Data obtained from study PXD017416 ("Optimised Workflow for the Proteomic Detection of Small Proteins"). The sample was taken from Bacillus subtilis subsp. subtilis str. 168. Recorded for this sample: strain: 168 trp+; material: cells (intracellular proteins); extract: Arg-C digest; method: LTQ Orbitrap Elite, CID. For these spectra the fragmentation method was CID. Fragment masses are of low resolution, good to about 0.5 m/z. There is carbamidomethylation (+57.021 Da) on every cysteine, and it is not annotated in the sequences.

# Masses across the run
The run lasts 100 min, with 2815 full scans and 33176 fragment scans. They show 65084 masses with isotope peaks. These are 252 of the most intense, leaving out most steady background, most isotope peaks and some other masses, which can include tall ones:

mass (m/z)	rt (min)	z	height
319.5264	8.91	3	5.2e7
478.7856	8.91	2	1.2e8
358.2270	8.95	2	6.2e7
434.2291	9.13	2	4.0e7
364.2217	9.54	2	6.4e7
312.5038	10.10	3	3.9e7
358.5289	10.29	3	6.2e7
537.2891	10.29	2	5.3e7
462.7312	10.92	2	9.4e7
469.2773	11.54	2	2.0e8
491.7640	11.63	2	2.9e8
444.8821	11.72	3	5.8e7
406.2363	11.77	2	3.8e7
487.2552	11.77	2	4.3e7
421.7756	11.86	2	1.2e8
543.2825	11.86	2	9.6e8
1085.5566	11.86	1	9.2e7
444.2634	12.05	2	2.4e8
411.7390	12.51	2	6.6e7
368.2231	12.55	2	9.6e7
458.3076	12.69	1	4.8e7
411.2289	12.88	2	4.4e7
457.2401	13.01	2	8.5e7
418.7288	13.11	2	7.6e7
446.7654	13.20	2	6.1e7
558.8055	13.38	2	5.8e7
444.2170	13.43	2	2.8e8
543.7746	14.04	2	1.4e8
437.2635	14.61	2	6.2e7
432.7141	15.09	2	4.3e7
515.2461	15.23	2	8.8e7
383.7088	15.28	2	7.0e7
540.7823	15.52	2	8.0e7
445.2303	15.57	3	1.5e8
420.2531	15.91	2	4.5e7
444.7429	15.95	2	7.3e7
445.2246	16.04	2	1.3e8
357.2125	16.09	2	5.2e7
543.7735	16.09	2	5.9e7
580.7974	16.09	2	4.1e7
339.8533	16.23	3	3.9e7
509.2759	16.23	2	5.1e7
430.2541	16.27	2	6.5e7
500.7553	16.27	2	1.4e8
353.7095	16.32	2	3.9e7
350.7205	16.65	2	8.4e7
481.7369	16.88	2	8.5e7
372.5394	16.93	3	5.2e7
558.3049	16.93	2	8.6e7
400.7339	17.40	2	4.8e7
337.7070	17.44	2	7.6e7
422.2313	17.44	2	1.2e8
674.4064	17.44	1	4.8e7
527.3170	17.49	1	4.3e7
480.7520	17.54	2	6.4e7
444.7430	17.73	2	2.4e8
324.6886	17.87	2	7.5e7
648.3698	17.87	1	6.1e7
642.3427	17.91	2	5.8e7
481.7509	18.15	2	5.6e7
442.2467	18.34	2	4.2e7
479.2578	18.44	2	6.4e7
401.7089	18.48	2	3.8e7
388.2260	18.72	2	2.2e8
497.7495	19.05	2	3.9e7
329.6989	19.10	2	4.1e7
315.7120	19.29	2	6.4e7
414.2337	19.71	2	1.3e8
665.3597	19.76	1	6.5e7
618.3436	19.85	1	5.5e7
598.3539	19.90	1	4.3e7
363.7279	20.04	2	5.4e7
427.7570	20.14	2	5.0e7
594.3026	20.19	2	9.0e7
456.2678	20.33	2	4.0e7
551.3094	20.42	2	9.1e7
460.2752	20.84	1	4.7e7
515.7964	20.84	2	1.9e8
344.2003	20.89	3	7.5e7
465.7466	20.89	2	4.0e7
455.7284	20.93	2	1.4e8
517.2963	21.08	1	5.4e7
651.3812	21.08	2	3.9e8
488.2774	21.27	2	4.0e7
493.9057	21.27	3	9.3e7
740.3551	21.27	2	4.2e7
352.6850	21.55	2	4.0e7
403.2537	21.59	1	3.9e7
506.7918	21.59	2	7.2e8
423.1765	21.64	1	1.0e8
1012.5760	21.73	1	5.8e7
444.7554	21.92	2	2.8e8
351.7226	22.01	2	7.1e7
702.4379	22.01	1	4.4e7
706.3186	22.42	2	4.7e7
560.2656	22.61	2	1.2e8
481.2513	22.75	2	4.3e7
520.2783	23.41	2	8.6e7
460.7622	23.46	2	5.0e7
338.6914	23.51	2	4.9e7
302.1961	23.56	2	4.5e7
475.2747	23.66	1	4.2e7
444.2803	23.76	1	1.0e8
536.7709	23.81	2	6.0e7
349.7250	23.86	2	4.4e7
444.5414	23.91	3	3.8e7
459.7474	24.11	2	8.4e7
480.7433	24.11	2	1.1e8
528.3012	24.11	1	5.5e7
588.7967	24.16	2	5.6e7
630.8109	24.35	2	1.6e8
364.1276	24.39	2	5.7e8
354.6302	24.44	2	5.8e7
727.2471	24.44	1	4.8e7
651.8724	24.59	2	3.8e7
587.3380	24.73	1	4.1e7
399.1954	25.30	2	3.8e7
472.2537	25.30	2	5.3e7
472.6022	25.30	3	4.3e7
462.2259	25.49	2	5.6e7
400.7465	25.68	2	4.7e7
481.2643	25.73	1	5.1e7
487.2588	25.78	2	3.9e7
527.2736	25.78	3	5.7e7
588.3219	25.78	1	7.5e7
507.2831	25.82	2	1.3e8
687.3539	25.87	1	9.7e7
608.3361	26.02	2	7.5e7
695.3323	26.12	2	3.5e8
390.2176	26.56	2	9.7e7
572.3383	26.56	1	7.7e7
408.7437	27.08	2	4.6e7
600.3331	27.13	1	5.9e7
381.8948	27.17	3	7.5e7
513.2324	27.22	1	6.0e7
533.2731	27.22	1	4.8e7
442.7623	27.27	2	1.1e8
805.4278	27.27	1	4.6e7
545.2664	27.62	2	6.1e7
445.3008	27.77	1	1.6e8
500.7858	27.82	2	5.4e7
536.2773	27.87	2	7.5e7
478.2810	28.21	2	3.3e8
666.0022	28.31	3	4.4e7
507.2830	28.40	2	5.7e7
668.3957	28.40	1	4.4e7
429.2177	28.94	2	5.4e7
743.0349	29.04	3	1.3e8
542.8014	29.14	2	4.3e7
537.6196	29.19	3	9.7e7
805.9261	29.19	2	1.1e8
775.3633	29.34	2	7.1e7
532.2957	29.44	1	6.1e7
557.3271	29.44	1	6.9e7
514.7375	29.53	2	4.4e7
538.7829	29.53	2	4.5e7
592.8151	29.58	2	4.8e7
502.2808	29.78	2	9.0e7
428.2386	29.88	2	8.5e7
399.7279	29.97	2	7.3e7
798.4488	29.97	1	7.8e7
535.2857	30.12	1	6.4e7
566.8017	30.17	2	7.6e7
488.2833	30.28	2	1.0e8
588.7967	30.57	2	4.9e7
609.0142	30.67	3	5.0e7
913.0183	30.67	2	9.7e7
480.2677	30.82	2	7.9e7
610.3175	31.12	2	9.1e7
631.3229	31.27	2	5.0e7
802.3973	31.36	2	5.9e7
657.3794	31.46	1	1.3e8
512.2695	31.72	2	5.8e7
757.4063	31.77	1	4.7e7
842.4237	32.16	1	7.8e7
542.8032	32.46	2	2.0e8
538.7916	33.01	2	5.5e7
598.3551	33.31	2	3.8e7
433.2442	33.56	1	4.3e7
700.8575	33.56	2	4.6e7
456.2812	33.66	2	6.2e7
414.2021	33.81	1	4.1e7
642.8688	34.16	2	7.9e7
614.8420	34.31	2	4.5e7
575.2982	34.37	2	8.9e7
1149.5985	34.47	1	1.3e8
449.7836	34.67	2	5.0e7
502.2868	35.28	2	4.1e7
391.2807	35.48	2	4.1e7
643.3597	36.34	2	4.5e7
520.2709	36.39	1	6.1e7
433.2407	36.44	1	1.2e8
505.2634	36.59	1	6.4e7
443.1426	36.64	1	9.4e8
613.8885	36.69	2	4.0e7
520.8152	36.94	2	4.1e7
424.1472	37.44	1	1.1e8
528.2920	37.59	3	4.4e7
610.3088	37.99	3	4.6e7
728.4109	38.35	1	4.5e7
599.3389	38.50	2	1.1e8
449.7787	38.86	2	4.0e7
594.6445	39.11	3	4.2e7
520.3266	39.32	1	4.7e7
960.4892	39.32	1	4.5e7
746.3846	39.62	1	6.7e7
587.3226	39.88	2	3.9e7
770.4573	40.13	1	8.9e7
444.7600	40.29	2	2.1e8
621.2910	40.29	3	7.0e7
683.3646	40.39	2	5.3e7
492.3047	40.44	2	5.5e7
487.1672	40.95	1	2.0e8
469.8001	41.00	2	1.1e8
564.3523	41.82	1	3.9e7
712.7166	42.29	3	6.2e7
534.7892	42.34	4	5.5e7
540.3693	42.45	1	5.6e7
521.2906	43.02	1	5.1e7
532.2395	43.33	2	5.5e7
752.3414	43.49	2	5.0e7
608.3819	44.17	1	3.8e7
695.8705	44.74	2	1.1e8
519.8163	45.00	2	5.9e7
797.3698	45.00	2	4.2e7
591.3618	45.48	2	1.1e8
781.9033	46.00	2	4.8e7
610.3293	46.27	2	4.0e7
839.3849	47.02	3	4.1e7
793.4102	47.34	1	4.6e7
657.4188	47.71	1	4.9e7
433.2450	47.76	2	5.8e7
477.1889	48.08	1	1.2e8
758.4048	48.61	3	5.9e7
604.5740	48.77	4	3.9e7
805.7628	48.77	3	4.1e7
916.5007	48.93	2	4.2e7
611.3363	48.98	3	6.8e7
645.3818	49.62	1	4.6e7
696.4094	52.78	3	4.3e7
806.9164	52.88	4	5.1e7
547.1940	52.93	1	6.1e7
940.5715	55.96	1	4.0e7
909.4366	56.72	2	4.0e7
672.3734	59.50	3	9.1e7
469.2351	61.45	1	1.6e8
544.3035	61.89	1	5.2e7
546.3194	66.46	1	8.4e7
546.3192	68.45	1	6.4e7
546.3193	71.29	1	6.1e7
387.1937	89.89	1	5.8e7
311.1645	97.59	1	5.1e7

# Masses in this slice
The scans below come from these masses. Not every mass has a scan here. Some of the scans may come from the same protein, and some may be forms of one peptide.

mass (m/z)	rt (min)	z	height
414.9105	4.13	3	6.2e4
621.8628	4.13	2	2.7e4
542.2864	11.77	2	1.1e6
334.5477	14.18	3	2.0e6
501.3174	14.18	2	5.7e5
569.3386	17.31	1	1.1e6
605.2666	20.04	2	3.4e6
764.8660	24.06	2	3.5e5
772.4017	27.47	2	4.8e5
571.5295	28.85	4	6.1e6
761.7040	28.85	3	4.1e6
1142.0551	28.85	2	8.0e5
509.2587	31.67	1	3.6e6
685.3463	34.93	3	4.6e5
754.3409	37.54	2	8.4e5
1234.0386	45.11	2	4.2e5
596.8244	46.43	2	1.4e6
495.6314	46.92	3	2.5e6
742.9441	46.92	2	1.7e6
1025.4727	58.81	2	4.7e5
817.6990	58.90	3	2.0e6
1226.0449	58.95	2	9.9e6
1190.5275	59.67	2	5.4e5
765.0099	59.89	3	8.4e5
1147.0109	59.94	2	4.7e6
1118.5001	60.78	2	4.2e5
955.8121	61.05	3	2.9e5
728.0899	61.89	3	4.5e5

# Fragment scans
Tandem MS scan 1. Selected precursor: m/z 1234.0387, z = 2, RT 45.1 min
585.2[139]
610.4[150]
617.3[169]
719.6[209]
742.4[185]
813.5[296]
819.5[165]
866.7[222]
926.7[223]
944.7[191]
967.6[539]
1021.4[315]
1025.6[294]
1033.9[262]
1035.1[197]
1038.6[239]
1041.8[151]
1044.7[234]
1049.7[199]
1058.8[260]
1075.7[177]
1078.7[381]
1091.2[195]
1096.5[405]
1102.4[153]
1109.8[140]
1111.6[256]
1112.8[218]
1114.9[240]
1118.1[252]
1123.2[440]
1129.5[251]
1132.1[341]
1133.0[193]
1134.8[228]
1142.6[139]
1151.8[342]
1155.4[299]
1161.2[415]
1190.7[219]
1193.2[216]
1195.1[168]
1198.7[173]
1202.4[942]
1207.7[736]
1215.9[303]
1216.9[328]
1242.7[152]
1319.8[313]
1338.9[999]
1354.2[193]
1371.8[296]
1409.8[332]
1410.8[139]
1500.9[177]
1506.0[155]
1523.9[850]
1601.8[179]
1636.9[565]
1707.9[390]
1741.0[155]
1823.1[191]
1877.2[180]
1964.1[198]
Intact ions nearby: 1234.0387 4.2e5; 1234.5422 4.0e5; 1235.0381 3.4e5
Match: ASGADENDALNALEETM[Oxidation]KSEGLGE, 0.99
Fragment matches:
* 1338.9 = y12
* 1523.9 = y14
* 1636.9 = y15
* 967.6 = y9
* 1096.5 = y10
* 1707.9 = y16
* 1078.7 = y10-H2O
* 1132.1 = b22^2
* 1409.8 = y13
* 1155.4 = y22^2
* 813.5 = b9-H2O
* 1371.8 = b14
* 1033.9 = y19^2
* 1111.6 = b12-H2O
* 1129.5 = b12
* 1112.8 = b12-H2O iso1
* 719.6 = y7
* 1964.1 = b19
* 1091.2 = y20^2
* 1823.1 = y17
* 944.7 = b10
* 742.4 = b8-H2O
* 1601.8 = b16
* 1075.7 = b21^2
* 1500.9 = b15
* 1198.7 = y23^2
* 617.3 = a7
* 1242.7 = b13
* 1410.8 = y13 iso1

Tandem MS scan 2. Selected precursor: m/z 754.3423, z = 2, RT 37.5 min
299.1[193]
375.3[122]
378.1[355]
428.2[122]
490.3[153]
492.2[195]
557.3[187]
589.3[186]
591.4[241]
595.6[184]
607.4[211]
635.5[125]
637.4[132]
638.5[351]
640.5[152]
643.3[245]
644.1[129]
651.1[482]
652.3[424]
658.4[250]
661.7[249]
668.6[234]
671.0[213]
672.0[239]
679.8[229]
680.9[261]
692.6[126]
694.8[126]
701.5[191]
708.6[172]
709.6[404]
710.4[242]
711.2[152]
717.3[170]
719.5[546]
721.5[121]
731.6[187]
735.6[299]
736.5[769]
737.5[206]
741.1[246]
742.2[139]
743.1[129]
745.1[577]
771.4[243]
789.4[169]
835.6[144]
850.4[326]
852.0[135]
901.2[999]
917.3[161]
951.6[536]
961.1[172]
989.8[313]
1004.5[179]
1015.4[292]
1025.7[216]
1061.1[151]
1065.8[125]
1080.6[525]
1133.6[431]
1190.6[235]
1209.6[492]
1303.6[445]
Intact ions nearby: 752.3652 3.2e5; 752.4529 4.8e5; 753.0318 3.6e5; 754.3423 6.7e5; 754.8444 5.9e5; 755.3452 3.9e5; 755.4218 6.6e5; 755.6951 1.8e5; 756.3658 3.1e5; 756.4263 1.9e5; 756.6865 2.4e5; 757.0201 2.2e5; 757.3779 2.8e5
Match: NALEETMKSEGLGE, 0.90
Fragment matches:
* 745.1 = precursor-H2O^2
* 719.5 = y7
* 951.6 = y9
* 1080.6 = y10
* 1209.6 = y11
* 1303.6 = b12
* 1133.6 = b10
* 850.4 = y8
* 658.4 = b6
* 771.4 = b7-H2O
* 591.4 = y6
* 1190.6 = b11
* 299.1 = b3
* 557.3 = b5
* 1004.5 = b9
* 789.4 = b7
* 428.2 = b4
* 375.3 = y4

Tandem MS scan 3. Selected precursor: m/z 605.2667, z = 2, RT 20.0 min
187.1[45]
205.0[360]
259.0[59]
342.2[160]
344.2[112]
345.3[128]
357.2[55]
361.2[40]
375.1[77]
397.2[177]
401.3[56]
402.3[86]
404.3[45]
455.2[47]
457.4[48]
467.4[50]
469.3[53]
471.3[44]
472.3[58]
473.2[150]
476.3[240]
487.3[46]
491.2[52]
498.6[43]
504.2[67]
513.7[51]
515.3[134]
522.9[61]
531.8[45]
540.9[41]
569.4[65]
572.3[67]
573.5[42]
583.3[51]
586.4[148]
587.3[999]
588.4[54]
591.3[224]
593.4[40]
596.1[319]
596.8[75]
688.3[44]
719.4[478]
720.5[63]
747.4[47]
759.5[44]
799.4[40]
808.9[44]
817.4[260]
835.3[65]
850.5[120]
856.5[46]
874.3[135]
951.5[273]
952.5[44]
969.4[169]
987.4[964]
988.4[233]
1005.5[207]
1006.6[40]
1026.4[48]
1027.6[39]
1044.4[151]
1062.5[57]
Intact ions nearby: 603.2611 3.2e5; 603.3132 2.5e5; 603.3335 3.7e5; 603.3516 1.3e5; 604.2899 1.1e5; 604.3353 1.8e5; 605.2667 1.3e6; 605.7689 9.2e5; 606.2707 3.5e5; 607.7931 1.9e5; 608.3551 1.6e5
Relative to scan 2, this peptide measures about 298.15 Da lighter. The peaks in common include that scan's y4, y6, y7, y8 and y9. Shifted by that mass: scan 2's b5 to 259.0 (b2 here), b7 to 491.2 (b4 here), b10 to 835.3 (b7 here), b12 to 1005.5 (b9 here).
Match: EETMKSEGLGE, 0.99
Fragment matches:
* 987.4 = b9-H2O
* 719.4 = y7
* 205.0 = y2
* 596.1 = precursor-H2O^2
* 951.5 = y9
* 817.4 = b7-H2O
* 476.3 = y9^2
* 591.3 = y6
* 1005.5 = b9
* 342.2 = b3-H2O
* 1044.4 = b10-H2O
* 473.2 = b4-H2O
* 874.3 = b8-H2O
* 850.5 = y8
* 375.1 = y4
* 504.2 = y5
* 835.3 = b7
* 720.5 = y7 iso1
* 259.0 = b2
* 357.2 = y4-H2O
* 491.2 = b4
* 187.1 = y2-H2O
* 688.3 = b6-H2O
* 952.5 = y9 iso1
* 540.9 = y10^2
* 1006.6 = b9 iso1

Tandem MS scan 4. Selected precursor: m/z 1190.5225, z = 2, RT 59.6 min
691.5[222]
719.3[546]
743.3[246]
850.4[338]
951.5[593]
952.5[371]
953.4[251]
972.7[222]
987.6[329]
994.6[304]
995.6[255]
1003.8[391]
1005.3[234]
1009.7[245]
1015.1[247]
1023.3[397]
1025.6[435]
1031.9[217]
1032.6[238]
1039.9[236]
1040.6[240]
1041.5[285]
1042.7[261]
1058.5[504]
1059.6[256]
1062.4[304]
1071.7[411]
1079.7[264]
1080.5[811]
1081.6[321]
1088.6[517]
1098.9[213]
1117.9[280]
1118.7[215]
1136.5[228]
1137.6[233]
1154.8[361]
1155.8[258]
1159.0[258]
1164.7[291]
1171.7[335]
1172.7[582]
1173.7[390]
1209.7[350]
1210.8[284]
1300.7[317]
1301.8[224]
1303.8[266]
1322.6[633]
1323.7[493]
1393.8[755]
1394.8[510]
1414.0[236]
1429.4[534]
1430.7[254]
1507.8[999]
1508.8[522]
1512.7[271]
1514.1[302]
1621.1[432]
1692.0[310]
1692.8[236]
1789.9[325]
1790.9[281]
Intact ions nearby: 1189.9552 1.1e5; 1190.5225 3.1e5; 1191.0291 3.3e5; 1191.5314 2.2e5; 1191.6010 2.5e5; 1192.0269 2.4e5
Compared with scan 2, the neutral mass is about 872.36 Da heavier. Shared peaks include scan 2's y7, y8, y9, y10 and y11. Moved by the same mass: that scan's b3 to 1171.7 (b12 here), b4 to 1300.7 (b13 here).
Match: SGADENDALNALEETMKSEGLGE, 0.99
Fragment matches:
* 1507.8 = y14
* 1080.5 = y10
* 1393.8 = y13
* 1322.6 = y12
* 951.5 = y9
* 719.3 = y7
* 1508.8 = y14 iso1
* 1088.6 = b21^2
* 1394.8 = y13 iso1
* 1058.5 = b11
* 1323.7 = y12 iso1
* 1025.6 = y19^2
* 1621.1 = y15
* 952.5 = y9 iso1
* 1209.7 = y11
* 850.4 = y8
* 1171.7 = b12
* 987.6 = b10
* 1789.9 = b17
* 1081.6 = y10 iso1
* 1300.7 = b13
* 1692.0 = y16
* 1041.5 = b11-NH3
* 1210.8 = y11 iso1
* 1790.9 = b17 iso1
* 1512.7 = b15-H2O
* 1059.6 = b11 iso1
* 743.3 = b8-NH3
* 1040.6 = b11-H2O
* 1692.8 = y16 iso1
* 1301.8 = b13 iso1

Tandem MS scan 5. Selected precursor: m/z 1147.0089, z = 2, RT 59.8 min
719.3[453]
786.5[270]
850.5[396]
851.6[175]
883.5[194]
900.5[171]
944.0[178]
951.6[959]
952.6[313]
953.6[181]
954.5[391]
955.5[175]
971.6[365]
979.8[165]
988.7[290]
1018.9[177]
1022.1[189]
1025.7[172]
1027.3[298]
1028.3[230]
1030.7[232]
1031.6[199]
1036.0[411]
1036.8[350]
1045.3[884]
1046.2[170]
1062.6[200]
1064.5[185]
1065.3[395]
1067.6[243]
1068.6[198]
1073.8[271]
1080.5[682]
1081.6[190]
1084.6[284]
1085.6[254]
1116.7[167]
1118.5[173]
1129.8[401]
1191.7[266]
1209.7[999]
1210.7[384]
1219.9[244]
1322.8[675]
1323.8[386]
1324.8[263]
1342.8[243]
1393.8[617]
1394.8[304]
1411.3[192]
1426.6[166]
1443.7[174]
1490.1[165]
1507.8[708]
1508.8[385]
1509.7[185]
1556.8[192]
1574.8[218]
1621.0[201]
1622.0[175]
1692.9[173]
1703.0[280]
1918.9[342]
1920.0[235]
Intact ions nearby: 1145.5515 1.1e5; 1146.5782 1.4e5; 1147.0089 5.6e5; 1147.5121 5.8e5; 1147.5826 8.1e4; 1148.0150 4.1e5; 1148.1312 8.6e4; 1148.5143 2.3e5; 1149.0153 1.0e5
Relative to scan 4, the neutral mass is about 87.03 Da lighter. Recurring here: scan 4's y9, y10, y11, y12, y13, y14, y15 and y19^2. Shifted by that mass, divided by the ion's charge: that scan's b10 to 900.5 (b9 here), b11 to 971.6 (b10 here), b12 to 1084.6 (b11 here), b17 to 1703.0 (b16 here), b21^2 to 1045.3 (b20^2 here).
Match: GADENDALNALEETMKSEGLGE, 0.99
Fragment matches:
* 1209.7 = y11
* 951.6 = y9
* 1045.3 = b20^2
* 1507.8 = y14
* 1080.5 = y10
* 1322.8 = y12
* 1393.8 = y13
* 719.3 = y7
* 850.5 = y8
* 954.5 = b10-NH3
* 1323.8 = y12 iso1
* 1508.8 = y14 iso1
* 1210.7 = y11 iso1
* 971.6 = b10
* 1918.9 = b18
* 952.6 = y9 iso1
* 1394.8 = y13 iso1
* 988.7 = b19^2
* 1084.6 = b11
* 1703.0 = b16
* 786.5 = b8
* 1191.7 = y11-H2O
* 1067.6 = b11-NH3
* 1342.8 = b13
* 1920.0 = b18 iso1
* 1574.8 = b15
* 1621.0 = y15
* 1062.6 = y10-H2O
* 1068.6 = b11-NH3 iso1
* 883.5 = b9-NH3
* 1556.8 = b15-H2O
* 1081.6 = y10 iso1
* 955.5 = b10-NH3 iso1
* 1622.0 = y15 iso1
* 851.6 = y8 iso1
* 1443.7 = b14
* 1025.7 = y19^2
* 900.5 = b9
* 1426.6 = b14-NH3

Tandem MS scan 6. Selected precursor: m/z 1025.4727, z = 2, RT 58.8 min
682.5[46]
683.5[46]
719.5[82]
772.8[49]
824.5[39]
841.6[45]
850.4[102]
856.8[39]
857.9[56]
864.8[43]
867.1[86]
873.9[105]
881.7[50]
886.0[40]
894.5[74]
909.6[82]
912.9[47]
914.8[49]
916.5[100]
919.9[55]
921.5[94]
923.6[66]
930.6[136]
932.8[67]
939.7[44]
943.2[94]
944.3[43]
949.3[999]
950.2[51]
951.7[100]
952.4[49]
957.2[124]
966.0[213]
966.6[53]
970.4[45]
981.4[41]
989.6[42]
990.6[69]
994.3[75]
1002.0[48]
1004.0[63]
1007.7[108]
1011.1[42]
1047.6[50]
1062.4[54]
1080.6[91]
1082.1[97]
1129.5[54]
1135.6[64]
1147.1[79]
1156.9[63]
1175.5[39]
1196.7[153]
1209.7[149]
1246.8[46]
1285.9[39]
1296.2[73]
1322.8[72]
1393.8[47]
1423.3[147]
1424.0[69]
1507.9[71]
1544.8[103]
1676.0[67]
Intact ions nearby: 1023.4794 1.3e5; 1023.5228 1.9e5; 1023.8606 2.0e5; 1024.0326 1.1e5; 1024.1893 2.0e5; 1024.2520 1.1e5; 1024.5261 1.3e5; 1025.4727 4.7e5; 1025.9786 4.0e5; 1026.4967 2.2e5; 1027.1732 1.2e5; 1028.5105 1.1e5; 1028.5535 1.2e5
Relative to scan 5, the neutral mass is about 243.07 Da lighter. Recurring here: scan 5's y7, y8, y9, y10, y11, y12, y13 and y14. Moved by the same mass, divided by the ion's charge: scan 5's b11 to 841.6 (b8 here), b18 to 1676.0 (b15 here), b19^2 to 867.1 (b16^2 here).
Match: ENDALNALEETMKSEGLGE, 0.99
Fragment matches:
* 1209.7 = y11
* 850.4 = y8
* 951.7 = y9
* 1080.6 = y10
* 867.1 = b16^2
* 719.5 = y7
* 1322.8 = y12
* 1507.9 = y14
* 1676.0 = b15
* 1393.8 = y13
* 841.6 = b8
* 824.5 = b8-NH3

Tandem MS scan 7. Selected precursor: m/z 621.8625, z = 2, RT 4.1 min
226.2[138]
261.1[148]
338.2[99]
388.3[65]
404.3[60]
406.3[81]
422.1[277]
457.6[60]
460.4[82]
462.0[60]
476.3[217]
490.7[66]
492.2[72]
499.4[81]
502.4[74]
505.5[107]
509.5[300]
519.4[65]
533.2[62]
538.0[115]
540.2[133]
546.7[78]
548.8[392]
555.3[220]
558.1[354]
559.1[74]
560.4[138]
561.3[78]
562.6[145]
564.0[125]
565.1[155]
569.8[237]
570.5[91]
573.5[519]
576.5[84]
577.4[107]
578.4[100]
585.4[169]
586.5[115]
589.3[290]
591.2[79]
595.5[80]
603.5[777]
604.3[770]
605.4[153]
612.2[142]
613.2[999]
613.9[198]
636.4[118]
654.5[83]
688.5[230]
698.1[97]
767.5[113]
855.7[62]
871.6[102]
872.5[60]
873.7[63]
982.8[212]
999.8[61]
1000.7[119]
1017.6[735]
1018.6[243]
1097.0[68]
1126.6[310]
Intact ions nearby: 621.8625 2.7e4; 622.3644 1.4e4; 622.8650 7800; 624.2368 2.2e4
Match: PKGSGKVLSQNK, 0.99
Fragment matches:
* 613.2 = precursor-H2O^2
* 1017.6 = y10
* 573.5 = y11^2
* 548.8 = b11^2
* 509.5 = y10^2
* 589.3 = y5
* 1018.6 = y10 iso1
* 688.5 = y6
* 555.3 = b6
* 476.3 = y4
* 261.1 = y2
* 226.2 = b2
* 636.4 = b7-H2O
* 767.5 = b8
* 654.5 = b7
* 873.7 = y8

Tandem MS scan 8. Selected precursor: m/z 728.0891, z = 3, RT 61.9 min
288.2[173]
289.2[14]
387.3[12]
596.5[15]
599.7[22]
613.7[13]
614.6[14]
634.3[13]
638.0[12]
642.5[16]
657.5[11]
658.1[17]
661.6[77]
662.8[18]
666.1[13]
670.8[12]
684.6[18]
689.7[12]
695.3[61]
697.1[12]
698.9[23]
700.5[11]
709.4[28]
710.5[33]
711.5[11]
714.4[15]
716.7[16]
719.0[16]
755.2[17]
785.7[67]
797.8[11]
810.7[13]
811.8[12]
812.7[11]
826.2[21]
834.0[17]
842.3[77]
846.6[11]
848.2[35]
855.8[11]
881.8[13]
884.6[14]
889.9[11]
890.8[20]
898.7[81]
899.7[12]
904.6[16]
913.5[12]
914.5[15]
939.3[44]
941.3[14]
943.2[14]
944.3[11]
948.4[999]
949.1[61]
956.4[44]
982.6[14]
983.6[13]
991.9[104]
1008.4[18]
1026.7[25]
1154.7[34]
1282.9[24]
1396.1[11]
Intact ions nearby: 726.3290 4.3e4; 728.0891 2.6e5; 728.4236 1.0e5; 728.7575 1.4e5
Match: VTADLIQKIASAVRLAEDIR, 0.99
Fragment matches:
* 948.4 = b18^2
* 288.2 = y2
* 991.9 = y18^2
* 898.7 = y16^2
* 842.3 = y15^2
* 661.6 = y18^3
* 785.7 = y14^2
* 695.3 = y19^3
* 939.3 = b18-H2O^2
* 956.4 = y17^2
* 599.7 = y16^3
* 826.2 = b16^2

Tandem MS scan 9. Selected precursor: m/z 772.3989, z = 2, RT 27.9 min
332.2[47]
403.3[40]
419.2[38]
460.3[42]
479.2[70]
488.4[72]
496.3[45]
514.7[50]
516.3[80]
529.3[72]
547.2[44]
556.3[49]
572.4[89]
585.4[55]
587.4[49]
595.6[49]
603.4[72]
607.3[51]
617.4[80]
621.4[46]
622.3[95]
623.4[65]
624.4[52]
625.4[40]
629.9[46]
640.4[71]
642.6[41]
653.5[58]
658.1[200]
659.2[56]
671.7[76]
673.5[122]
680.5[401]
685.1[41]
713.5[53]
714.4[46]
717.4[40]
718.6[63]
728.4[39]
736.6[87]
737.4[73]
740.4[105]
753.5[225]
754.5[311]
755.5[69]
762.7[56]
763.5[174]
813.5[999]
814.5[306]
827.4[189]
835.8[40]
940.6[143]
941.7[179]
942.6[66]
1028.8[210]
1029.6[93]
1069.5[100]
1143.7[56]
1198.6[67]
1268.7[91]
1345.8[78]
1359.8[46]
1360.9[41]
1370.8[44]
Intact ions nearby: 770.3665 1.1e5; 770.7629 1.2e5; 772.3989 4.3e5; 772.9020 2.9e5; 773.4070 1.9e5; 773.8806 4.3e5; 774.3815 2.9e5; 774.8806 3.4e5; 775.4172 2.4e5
Match: AITDDSKPVEELAR, 0.99
Fragment matches:
* 813.5 = y7
* 680.5 = y12^2
* 814.5 = y7 iso1
* 1028.8 = y9
* 941.7 = y8
* 763.5 = precursor-H2O^2
* 1029.6 = y9 iso1
* 572.4 = y10^2
* 516.3 = b5
* 617.4 = y5
* 603.4 = b6
* 942.6 = y8 iso1
* 1143.7 = y10
* 585.4 = b6-H2O
* 713.5 = b7-H2O
* 1359.8 = y12
* 629.9 = y11^2
* 1360.9 = y12 iso1

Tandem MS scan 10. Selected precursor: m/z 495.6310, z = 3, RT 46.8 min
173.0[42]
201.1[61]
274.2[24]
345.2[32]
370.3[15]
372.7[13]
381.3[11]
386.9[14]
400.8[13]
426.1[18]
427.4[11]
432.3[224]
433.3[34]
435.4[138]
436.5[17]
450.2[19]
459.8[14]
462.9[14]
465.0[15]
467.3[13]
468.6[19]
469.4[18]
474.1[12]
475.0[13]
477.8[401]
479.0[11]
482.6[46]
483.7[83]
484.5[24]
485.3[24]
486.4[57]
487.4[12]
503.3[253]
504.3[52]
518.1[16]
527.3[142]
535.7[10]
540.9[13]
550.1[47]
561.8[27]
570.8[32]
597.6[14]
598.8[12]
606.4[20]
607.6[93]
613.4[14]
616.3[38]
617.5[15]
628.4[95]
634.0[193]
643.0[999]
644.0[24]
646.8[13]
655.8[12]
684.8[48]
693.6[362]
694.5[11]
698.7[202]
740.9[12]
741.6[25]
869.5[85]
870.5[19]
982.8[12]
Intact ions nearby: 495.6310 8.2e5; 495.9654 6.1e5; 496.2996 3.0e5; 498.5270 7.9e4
Against scan 8, this peptide measures about 697.37 Da lighter. Shifted by that mass, divided by the ion's charge: that scan's y16^2 to 550.1 (y10^2 here), y17^2 to 607.6 (y11^2 here), y18^2 to 643.0 (y12^2 here).
Match: VTADLIQKIASAVR, 0.99
Fragment matches:
* 643.0 = y12^2
* 693.6 = y13^2
* 503.3 = y5
* 432.3 = y4
* 634.0 = y12-H2O^2
* 527.3 = b10^2
* 435.4 = b8^2
* 607.6 = y11^2
* 869.5 = b8
* 201.1 = b2
* 504.3 = y5 iso1
* 550.1 = y10^2
* 616.3 = y6
* 433.3 = y4 iso1
* 570.8 = b11^2
* 345.2 = y3
* 561.8 = b11-H2O^2
* 741.6 = b7
* 274.2 = y2
* 870.5 = b8 iso1
* 617.5 = y6 iso1

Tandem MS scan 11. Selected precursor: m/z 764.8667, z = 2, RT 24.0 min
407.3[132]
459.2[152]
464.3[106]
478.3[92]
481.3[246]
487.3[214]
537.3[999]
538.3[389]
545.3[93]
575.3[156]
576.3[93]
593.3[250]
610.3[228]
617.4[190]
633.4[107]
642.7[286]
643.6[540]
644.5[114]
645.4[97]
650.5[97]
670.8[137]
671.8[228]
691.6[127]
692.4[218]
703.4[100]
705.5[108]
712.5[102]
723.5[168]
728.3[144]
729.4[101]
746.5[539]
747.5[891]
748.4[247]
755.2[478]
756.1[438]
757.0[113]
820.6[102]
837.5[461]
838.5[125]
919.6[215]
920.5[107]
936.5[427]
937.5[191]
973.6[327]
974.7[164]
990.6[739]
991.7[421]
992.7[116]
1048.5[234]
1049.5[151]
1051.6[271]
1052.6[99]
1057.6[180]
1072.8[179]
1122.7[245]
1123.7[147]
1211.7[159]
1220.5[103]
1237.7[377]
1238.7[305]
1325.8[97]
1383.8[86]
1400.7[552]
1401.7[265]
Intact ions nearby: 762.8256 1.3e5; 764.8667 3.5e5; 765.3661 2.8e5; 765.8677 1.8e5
Match: KYDADVNLEYNGK, 0.99
Fragment matches:
* 1400.7 = y12
* 837.5 = y7
* 936.5 = y8
* 1237.7 = y11
* 1238.7 = y11 iso1
* 1051.6 = y9
* 1401.7 = y12 iso1
* 593.3 = b5
* 481.3 = y4
* 1122.7 = y10
* 1048.5 = b9
* 610.3 = y5
* 692.4 = b6
* 919.6 = b8
* 937.5 = y8 iso1
* 723.5 = y6
* 1211.7 = b10
* 575.3 = b5-H2O
* 1049.5 = b9 iso1
* 1123.7 = y10 iso1
* 407.3 = b3
* 838.5 = y7 iso1
* 920.5 = b8 iso1
* 464.3 = y4-NH3
* 1052.6 = y9 iso1
* 478.3 = b4

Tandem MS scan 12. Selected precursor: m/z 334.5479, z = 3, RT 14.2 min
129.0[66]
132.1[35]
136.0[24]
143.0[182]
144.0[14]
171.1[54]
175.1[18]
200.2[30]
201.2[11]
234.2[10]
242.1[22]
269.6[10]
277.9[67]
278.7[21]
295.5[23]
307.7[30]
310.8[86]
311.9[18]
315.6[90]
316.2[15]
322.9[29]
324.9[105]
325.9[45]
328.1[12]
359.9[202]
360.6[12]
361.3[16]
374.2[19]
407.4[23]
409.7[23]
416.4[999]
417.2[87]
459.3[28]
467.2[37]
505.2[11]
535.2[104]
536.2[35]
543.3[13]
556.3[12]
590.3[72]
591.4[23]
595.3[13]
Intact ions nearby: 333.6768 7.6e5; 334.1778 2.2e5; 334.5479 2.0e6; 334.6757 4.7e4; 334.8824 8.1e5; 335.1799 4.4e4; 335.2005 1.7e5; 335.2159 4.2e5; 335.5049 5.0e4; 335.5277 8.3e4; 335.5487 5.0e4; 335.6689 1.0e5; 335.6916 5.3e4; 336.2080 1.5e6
Match: GLLKMVGKR, 0.99
Fragment matches:
* 416.4 = y7^2
* 359.9 = y6^2
* 143.0 = a2
* 315.6 = y8^3
* 590.3 = y5
* 171.1 = b2
* 459.3 = y4
* 591.4 = y5 iso1

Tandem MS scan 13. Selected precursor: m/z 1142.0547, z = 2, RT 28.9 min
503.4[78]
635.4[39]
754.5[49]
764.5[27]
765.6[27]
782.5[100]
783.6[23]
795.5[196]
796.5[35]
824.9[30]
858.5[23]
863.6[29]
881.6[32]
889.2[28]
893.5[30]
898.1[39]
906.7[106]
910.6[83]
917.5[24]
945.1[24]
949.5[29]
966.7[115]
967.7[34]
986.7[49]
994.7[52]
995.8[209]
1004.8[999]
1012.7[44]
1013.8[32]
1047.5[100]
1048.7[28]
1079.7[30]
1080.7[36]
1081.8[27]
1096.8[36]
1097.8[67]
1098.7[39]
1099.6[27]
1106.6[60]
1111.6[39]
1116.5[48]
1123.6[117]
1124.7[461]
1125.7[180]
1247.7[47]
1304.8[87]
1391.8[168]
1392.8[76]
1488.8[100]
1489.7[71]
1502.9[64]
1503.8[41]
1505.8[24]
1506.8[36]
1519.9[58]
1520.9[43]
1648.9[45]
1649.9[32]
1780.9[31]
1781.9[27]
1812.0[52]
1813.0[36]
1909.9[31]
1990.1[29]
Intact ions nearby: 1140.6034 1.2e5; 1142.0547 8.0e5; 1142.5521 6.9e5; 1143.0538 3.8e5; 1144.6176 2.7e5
Match: FQPVYEQSGLSHDYEKVTR, 0.99
Fragment matches:
* 1004.8 = y17^2 or b17^2
* 995.8 = y17-H2O^2 or b17-H2O^2
* 795.5 = y6
* 1391.8 = y12
* 906.7 = y15^2
* 1488.8 = b13
* 1047.5 = y8
* 1304.8 = y11
* 910.6 = y7
* 503.4 = y4
* 1392.8 = y12 iso1
* 1489.7 = b13 iso1
* 1502.9 = y13-NH3
* 1519.9 = y13
* 1812.0 = y15
* 1247.7 = y10
* 1648.9 = y14
* 1520.9 = y13 iso1
* 1503.8 = y13-NH3 iso1
* 635.4 = b5
* 1813.0 = y15 iso1
* 796.5 = y6 iso1
* 1649.9 = y14 iso1
* 1780.9 = b15
* 893.5 = y7-NH3
* 764.5 = b6
* 1781.9 = b15 iso1

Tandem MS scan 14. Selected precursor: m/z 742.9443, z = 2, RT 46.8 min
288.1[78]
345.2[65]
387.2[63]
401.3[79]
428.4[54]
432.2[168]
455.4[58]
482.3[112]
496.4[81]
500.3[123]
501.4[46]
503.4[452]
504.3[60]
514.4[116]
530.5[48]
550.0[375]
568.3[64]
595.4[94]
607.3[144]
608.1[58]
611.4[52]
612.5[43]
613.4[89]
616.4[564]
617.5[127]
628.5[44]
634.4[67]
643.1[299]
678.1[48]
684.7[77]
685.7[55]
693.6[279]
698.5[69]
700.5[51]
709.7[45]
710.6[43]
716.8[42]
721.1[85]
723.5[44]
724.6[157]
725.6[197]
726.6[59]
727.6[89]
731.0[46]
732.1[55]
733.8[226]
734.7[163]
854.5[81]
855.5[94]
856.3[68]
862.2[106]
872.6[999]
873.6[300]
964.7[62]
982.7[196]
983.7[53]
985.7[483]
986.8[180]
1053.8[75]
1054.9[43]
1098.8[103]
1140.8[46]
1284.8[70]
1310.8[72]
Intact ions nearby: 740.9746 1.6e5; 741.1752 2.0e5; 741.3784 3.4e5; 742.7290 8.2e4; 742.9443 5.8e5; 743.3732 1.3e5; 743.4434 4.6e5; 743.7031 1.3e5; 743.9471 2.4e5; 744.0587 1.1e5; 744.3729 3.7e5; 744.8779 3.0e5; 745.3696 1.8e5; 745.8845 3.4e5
Same neutral mass as scan 10, at another charge and at about the same time. Recurring here: scan 10's y3, y4, y5, y6, y10^2, y11^2, y12^2 and y13^2.
Match: VTADLIQKIASAVR, 0.99
Fragment matches:
* 872.6 = y8
* 616.4 = y6
* 985.7 = y9
* 503.4 = y5
* 550.0 = y10^2
* 873.6 = y8 iso1
* 643.1 = y12^2
* 693.6 = y13^2
* 733.8 = precursor-H2O^2
* 982.7 = b9
* 986.8 = y9 iso1
* 432.2 = y4
* 607.3 = y11^2
* 617.5 = y6 iso1
* 500.3 = b5
* 482.3 = b5-H2O
* 1098.8 = y10
* 595.4 = b6-H2O
* 855.5 = y8-NH3
* 613.4 = b6
* 1053.8 = b10
* 1310.8 = b13
* 1284.8 = y12
* 345.2 = y3
* 387.2 = b4
* 964.7 = b9-H2O
* 504.3 = y5 iso1
* 983.7 = b9 iso1
* 501.4 = b5 iso1
* 1140.8 = b11
* 723.5 = b7-H2O
* 1054.9 = b10 iso1

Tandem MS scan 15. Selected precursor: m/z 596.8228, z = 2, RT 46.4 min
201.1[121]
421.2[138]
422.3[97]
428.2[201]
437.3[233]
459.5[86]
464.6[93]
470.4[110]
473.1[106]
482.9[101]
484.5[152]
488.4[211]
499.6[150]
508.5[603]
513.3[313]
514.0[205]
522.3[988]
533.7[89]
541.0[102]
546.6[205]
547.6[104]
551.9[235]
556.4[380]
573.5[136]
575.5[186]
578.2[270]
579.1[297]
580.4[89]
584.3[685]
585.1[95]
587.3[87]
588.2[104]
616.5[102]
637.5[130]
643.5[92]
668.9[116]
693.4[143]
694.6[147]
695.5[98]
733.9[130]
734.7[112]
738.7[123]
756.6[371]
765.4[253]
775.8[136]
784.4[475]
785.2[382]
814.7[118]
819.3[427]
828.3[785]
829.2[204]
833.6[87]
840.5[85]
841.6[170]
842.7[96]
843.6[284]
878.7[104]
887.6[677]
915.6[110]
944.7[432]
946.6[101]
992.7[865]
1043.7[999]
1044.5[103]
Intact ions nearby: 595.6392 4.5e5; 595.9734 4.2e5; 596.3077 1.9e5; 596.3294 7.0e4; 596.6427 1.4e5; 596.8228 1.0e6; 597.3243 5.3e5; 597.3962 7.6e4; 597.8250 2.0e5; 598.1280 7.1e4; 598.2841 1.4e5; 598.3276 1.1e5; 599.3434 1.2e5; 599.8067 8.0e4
Match: TVNLKSIMGVM, 0.99
Fragment matches:
* 1043.7 = b10
* 522.3 = b10^2
* 992.7 = y9
* 887.6 = b8
* 944.7 = b9
* 556.4 = b5
* 756.6 = b7
* 765.4 = y7
* 437.3 = y4
* 546.6 = y10^2
* 428.2 = b4
* 637.5 = y6
* 201.1 = b2
* 878.7 = y8
* 1044.5 = b10 iso1
* 643.5 = b6

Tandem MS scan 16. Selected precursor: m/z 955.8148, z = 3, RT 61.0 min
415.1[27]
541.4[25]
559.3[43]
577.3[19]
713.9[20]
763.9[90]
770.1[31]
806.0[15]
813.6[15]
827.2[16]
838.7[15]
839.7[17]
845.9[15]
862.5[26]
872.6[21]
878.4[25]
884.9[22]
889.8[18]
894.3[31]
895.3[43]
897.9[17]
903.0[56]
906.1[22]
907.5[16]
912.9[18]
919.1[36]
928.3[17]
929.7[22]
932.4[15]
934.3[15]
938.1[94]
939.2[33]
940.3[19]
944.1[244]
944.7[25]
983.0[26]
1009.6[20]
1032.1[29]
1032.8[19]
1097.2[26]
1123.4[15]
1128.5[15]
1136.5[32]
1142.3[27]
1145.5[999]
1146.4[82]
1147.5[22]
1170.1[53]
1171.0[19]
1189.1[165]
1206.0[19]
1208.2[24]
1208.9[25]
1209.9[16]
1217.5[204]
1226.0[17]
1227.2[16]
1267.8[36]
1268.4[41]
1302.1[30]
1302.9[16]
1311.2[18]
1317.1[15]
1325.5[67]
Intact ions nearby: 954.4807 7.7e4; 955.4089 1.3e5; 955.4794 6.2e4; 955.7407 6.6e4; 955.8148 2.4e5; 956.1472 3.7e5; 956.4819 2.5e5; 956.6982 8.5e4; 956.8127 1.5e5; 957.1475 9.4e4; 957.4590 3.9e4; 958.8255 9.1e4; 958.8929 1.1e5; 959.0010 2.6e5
Match: ESDTGSPEVQIAILTDSINNLNEHLR, 0.90
Fragment matches:
* 1145.5 = y20^2
* 1217.5 = y22^2
* 1189.1 = y21^2
* 763.9 = y20^3
* 1325.5 = y24^2
* 895.3 = y7
* 559.3 = b6-H2O
* 1267.8 = y23^2
* 770.1 = y13^2
* 1032.1 = y18^2
* 415.1 = b4-H2O
* 1208.2 = y22-H2O^2
* 872.6 = b17^2
* 1009.6 = y8

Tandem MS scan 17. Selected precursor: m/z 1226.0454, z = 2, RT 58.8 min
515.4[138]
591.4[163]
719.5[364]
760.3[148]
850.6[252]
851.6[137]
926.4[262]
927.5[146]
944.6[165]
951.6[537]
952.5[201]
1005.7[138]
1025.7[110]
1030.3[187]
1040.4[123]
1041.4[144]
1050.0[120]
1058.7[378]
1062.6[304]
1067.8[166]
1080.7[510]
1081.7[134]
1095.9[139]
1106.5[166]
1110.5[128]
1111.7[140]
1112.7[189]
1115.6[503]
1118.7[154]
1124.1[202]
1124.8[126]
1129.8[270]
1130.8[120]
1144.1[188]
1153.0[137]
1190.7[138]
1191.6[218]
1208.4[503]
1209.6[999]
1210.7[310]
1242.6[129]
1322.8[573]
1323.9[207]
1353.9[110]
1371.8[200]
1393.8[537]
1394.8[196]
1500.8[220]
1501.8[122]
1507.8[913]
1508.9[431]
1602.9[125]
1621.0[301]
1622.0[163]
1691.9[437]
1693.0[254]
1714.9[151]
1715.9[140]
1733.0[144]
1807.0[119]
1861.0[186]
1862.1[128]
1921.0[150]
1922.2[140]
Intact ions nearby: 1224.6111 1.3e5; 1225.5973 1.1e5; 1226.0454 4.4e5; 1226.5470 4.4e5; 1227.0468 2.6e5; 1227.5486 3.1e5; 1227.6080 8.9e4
Against scan 1, the neutral mass is about 15.99 Da lighter. Shared peaks include that scan's b10, b13, b14, b15 and y7. Shifted by that mass, divided by the ion's charge: that scan's b21^2 to 1067.8, b22^2 to 1124.1, y9 to 951.6, y10 to 1080.7, y12 to 1322.8.
Match: ASGADENDALNALEETMKSEGLGE, 0.99
Fragment matches:
* 1209.6 = y11
* 1507.8 = y14
* 1322.8 = y12
* 1393.8 = y13
* 951.6 = y9
* 1080.7 = y10
* 1691.9 = y16
* 1508.9 = y14 iso1
* 1058.7 = b11
* 719.5 = y7
* 1210.7 = y11 iso1
* 1062.6 = y10-H2O
* 1621.0 = y15
* 1693.0 = y16 iso1
* 850.6 = y8
* 1500.8 = b15
* 1323.9 = y12 iso1
* 1124.1 = b22^2
* 952.5 = y9 iso1
* 1371.8 = b14
* 1394.8 = y13 iso1
* 1112.7 = b12-NH3
* 1861.0 = b18
* 1067.8 = b21^2
* 944.6 = b10
* 591.4 = y6
* 1622.0 = y15 iso1
* 1118.7 = y21^2
* 1714.9 = b17-H2O
* 1921.0 = y18
* 1733.0 = b17
* 1922.2 = y18 iso1
* 1715.9 = b17-H2O iso1
* 1111.7 = b12-H2O
* 1190.7 = y23^2
* 851.6 = y8 iso1
* 1081.7 = y10 iso1
* 1242.6 = b13
* 1862.1 = b18 iso1
* 1602.9 = y15-H2O
* 1501.8 = b15 iso1
* 1807.0 = y17
* 1025.7 = y19^2

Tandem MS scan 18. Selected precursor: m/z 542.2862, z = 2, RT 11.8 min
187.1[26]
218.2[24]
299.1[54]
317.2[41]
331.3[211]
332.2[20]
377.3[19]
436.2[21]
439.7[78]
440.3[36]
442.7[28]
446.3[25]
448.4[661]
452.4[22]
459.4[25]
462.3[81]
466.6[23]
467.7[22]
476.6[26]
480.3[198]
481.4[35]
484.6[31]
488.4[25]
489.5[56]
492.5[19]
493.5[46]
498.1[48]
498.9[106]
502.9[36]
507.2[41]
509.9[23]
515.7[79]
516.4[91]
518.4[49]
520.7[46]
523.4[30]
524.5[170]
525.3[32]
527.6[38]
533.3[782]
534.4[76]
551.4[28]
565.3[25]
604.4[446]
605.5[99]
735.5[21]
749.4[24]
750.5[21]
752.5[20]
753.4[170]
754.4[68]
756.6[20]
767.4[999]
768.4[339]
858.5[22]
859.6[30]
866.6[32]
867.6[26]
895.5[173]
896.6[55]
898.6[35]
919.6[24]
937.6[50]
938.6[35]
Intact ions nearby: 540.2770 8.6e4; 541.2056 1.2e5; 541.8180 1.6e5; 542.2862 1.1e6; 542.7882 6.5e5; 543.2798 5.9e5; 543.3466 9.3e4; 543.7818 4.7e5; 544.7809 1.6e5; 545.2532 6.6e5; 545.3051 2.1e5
Match: STKYASDLAK, 0.99
Fragment matches:
* 767.4 = y7
* 448.4 = y8^2
* 604.4 = y6
* 768.4 = y7 iso1
* 331.3 = y3
* 480.3 = b4
* 895.5 = y8
* 753.4 = b7
* 498.9 = y9^2
* 605.5 = y6 iso1
* 516.4 = y5-NH3
* 462.3 = b4-H2O
* 754.4 = b7 iso1
* 896.6 = y8 iso1
* 299.1 = b3-H2O
* 937.6 = b9
* 317.2 = b3
* 938.6 = b9 iso1
* 481.4 = b4 iso1
* 551.4 = b5
* 446.3 = y4
* 749.4 = y7-H2O
* 218.2 = y2

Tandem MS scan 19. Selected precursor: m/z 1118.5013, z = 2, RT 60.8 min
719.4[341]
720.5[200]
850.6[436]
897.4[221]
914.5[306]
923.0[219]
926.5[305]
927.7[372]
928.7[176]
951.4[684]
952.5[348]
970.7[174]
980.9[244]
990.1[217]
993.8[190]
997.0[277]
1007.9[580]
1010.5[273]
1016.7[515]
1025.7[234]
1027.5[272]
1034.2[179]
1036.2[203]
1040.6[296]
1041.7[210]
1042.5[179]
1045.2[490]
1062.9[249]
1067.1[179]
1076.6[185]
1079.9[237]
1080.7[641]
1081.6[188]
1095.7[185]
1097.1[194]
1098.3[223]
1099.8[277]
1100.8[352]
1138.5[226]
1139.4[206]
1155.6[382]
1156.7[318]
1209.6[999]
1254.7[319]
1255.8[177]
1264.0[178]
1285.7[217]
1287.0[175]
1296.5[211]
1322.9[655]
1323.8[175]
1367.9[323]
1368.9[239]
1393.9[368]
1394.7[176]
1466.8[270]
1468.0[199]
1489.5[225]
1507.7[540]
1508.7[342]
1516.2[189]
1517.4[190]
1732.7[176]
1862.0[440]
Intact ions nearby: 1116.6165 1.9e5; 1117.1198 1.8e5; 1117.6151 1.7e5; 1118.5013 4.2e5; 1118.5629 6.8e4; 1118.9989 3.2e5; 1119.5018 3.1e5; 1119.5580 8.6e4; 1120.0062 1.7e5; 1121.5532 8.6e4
Against scan 5, the neutral mass is about 57.02 Da lighter. Shared peaks include scan 5's y8, y9, y10, y11, y12, y13, y14 and y19^2. Shifted by that mass: scan 5's b10 to 914.5 (b9 here), b11 to 1027.5 (b10 here), b13 to 1285.7 (b12 here), b18 to 1862.0 (b17 here).
Match: ADENDALNALEETMKSEGLGE, 0.99
Fragment matches:
* 1209.6 = y11
* 951.4 = y9
* 1322.9 = y12
* 1080.7 = y10
* 1507.7 = y14
* 1016.7 = b19^2 or y19-H2O^2
* 1045.2 = b20^2
* 1862.0 = b17
* 850.6 = y8
* 1393.9 = y13
* 952.5 = y9 iso1
* 1508.7 = y14 iso1
* 719.4 = y7
* 914.5 = b9
* 1010.5 = b10-NH3
* 1027.5 = b10
* 1025.7 = y19^2
* 897.4 = b9-NH3
* 1285.7 = b12
* 720.5 = y7 iso1
* 1081.6 = y10 iso1
* 1394.7 = y13 iso1
* 1732.7 = b16
* 1323.8 = y12 iso1

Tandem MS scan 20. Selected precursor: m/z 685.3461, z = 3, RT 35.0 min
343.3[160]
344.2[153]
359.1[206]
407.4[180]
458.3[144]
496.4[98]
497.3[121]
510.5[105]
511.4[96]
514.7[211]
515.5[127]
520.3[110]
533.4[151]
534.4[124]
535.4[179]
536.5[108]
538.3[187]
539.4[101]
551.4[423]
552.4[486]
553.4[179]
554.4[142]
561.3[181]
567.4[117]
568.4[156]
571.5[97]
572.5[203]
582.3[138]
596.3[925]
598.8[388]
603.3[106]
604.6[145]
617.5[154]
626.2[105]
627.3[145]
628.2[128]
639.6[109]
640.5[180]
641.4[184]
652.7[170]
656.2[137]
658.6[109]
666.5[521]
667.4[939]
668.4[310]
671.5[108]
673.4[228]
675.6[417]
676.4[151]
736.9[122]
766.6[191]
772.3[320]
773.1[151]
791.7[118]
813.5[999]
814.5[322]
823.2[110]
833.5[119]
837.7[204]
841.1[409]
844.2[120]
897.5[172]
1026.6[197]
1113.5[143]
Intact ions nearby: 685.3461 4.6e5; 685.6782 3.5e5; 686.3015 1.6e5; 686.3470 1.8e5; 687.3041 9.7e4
Relative to scan 9, the neutral mass is about 510.23 Da heavier. The peaks in common include scan 9's y5, y7 and y10^2. Shifted by that mass: that scan's b5 to 1026.6 (b9 here), b6 to 1113.5 (b10 here).
Match: MELHAITDDSKPVEELAR, 0.99
Fragment matches:
* 813.5 = y7
* 841.1 = y15^2
* 598.8 = y16^3
* 814.5 = y7 iso1
* 772.3 = y14^2
* 359.1 = y3 or y6^2
* 572.5 = y10^2
* 1026.6 = b9
* 897.5 = y16^2
* 617.5 = y5
* 1113.5 = b10
* 582.3 = b5
* 736.9 = y13^2

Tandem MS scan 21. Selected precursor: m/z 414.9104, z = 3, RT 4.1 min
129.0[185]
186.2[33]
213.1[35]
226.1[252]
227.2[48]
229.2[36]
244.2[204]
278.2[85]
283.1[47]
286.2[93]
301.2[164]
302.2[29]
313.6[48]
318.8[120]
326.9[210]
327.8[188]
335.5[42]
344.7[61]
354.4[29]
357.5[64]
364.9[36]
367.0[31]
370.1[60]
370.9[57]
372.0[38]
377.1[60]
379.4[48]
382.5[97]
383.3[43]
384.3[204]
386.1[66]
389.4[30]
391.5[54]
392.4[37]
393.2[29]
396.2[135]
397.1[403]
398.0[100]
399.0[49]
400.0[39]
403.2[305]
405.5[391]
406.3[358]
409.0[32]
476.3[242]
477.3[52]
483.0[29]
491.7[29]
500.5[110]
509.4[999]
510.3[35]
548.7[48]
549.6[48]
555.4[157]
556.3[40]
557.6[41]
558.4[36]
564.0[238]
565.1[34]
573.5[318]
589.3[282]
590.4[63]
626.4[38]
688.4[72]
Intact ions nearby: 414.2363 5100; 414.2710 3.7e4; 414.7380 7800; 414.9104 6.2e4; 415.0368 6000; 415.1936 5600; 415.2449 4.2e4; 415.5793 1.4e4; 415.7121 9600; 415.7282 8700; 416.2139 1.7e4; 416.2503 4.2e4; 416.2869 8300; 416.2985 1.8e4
Same neutral mass as scan 7, at another charge and at about the same time. Recurring here: that scan's b2, b6, y4, y5, y6, y10^2 and y11^2.
Match: PKGSGKVLSQNK, 0.99
Fragment matches:
* 509.4 = y10^2
* 573.5 = y11^2
* 589.3 = y5
* 226.1 = b2
* 476.3 = y4
* 244.2 = y2-NH3
* 384.3 = b8^2
* 129.0 = y1-H2O
* 555.4 = b6
* 318.8 = b7-H2O^2
* 500.5 = y10-H2O^2
* 382.5 = y11^3
* 278.2 = b6^2
* 688.4 = y6
* 590.4 = y5 iso1
* 344.7 = y6^2
* 477.3 = y4 iso1
* 283.1 = b3
* 556.3 = b6 iso1

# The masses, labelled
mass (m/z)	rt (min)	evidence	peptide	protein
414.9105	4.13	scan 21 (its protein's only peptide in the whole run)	PKGSGKVLSQNK	smpB (rests on one peptide)
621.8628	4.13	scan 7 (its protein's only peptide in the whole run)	PKGSGKVLSQNK	smpB (rests on one peptide)
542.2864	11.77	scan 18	STKYASDLAK	odhA
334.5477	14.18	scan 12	GLLKMVGKR	rpsO
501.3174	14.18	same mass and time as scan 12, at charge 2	GLLKMVGKR	rpsO
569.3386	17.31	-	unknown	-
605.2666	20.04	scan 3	EETMKSEGLGE	ptsH
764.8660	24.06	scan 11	KYDADVNLEYNGK	ptsH
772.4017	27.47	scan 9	AITDDSKPVEELAR	tenI
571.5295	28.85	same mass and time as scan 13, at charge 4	FQPVYEQSGLSHDYEKVTR	odhA
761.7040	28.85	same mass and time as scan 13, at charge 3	FQPVYEQSGLSHDYEKVTR	odhA
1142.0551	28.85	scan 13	FQPVYEQSGLSHDYEKVTR	odhA
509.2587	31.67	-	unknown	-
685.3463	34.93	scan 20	MELHAITDDSKPVEELAR	tenI
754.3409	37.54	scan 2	NALEETMKSEGLGE	ptsH
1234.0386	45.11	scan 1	ASGADENDALNALEETM[Oxidation]KSEGLGE	ptsH
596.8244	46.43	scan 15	TVNLKSIMGVM	ptsH
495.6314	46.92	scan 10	VTADLIQKIASAVR	odhA
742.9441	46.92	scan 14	VTADLIQKIASAVR	odhA
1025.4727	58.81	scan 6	ENDALNALEETMKSEGLGE	ptsH
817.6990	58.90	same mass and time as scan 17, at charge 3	ASGADENDALNALEETMKSEGLGE	ptsH
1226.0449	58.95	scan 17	ASGADENDALNALEETMKSEGLGE	ptsH
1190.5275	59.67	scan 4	SGADENDALNALEETMKSEGLGE	ptsH
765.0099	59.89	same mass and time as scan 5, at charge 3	GADENDALNALEETMKSEGLGE	ptsH
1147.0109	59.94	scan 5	GADENDALNALEETMKSEGLGE	ptsH
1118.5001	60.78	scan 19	ADENDALNALEETMKSEGLGE	ptsH
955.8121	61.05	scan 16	ESDTGSPEVQIAILTDSINNLNEHLR	rpsO
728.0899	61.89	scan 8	VTADLIQKIASAVRLAEDIR	odhA

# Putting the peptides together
- Scans 1, 2, 3, 4, 5, 6, 11, 15, 17 and 19: 9 peptides of Phosphocarrier protein HPr (ptsH, P08877). These scans cover residues 28-51 and 65-88 of its 88 residues.
- Scans 8, 10, 13, 14 and 18: 4 peptides of 2-oxoglutarate dehydrogenase E1 component (odhA, P23129). These scans cover residues 67-86, 409-418 and 806-824 of its 944 residues.
- Scans 9 and 20: 2 peptides of Thiazole tautomerase (tenI, P25053). These scans cover residues 1-18 of its 205 residues.
- Scans 12 and 16: 2 peptides of Small ribosomal subunit protein uS15 (rpsO, P21473). These scans cover residues 19-44 and 55-63 of its 89 residues.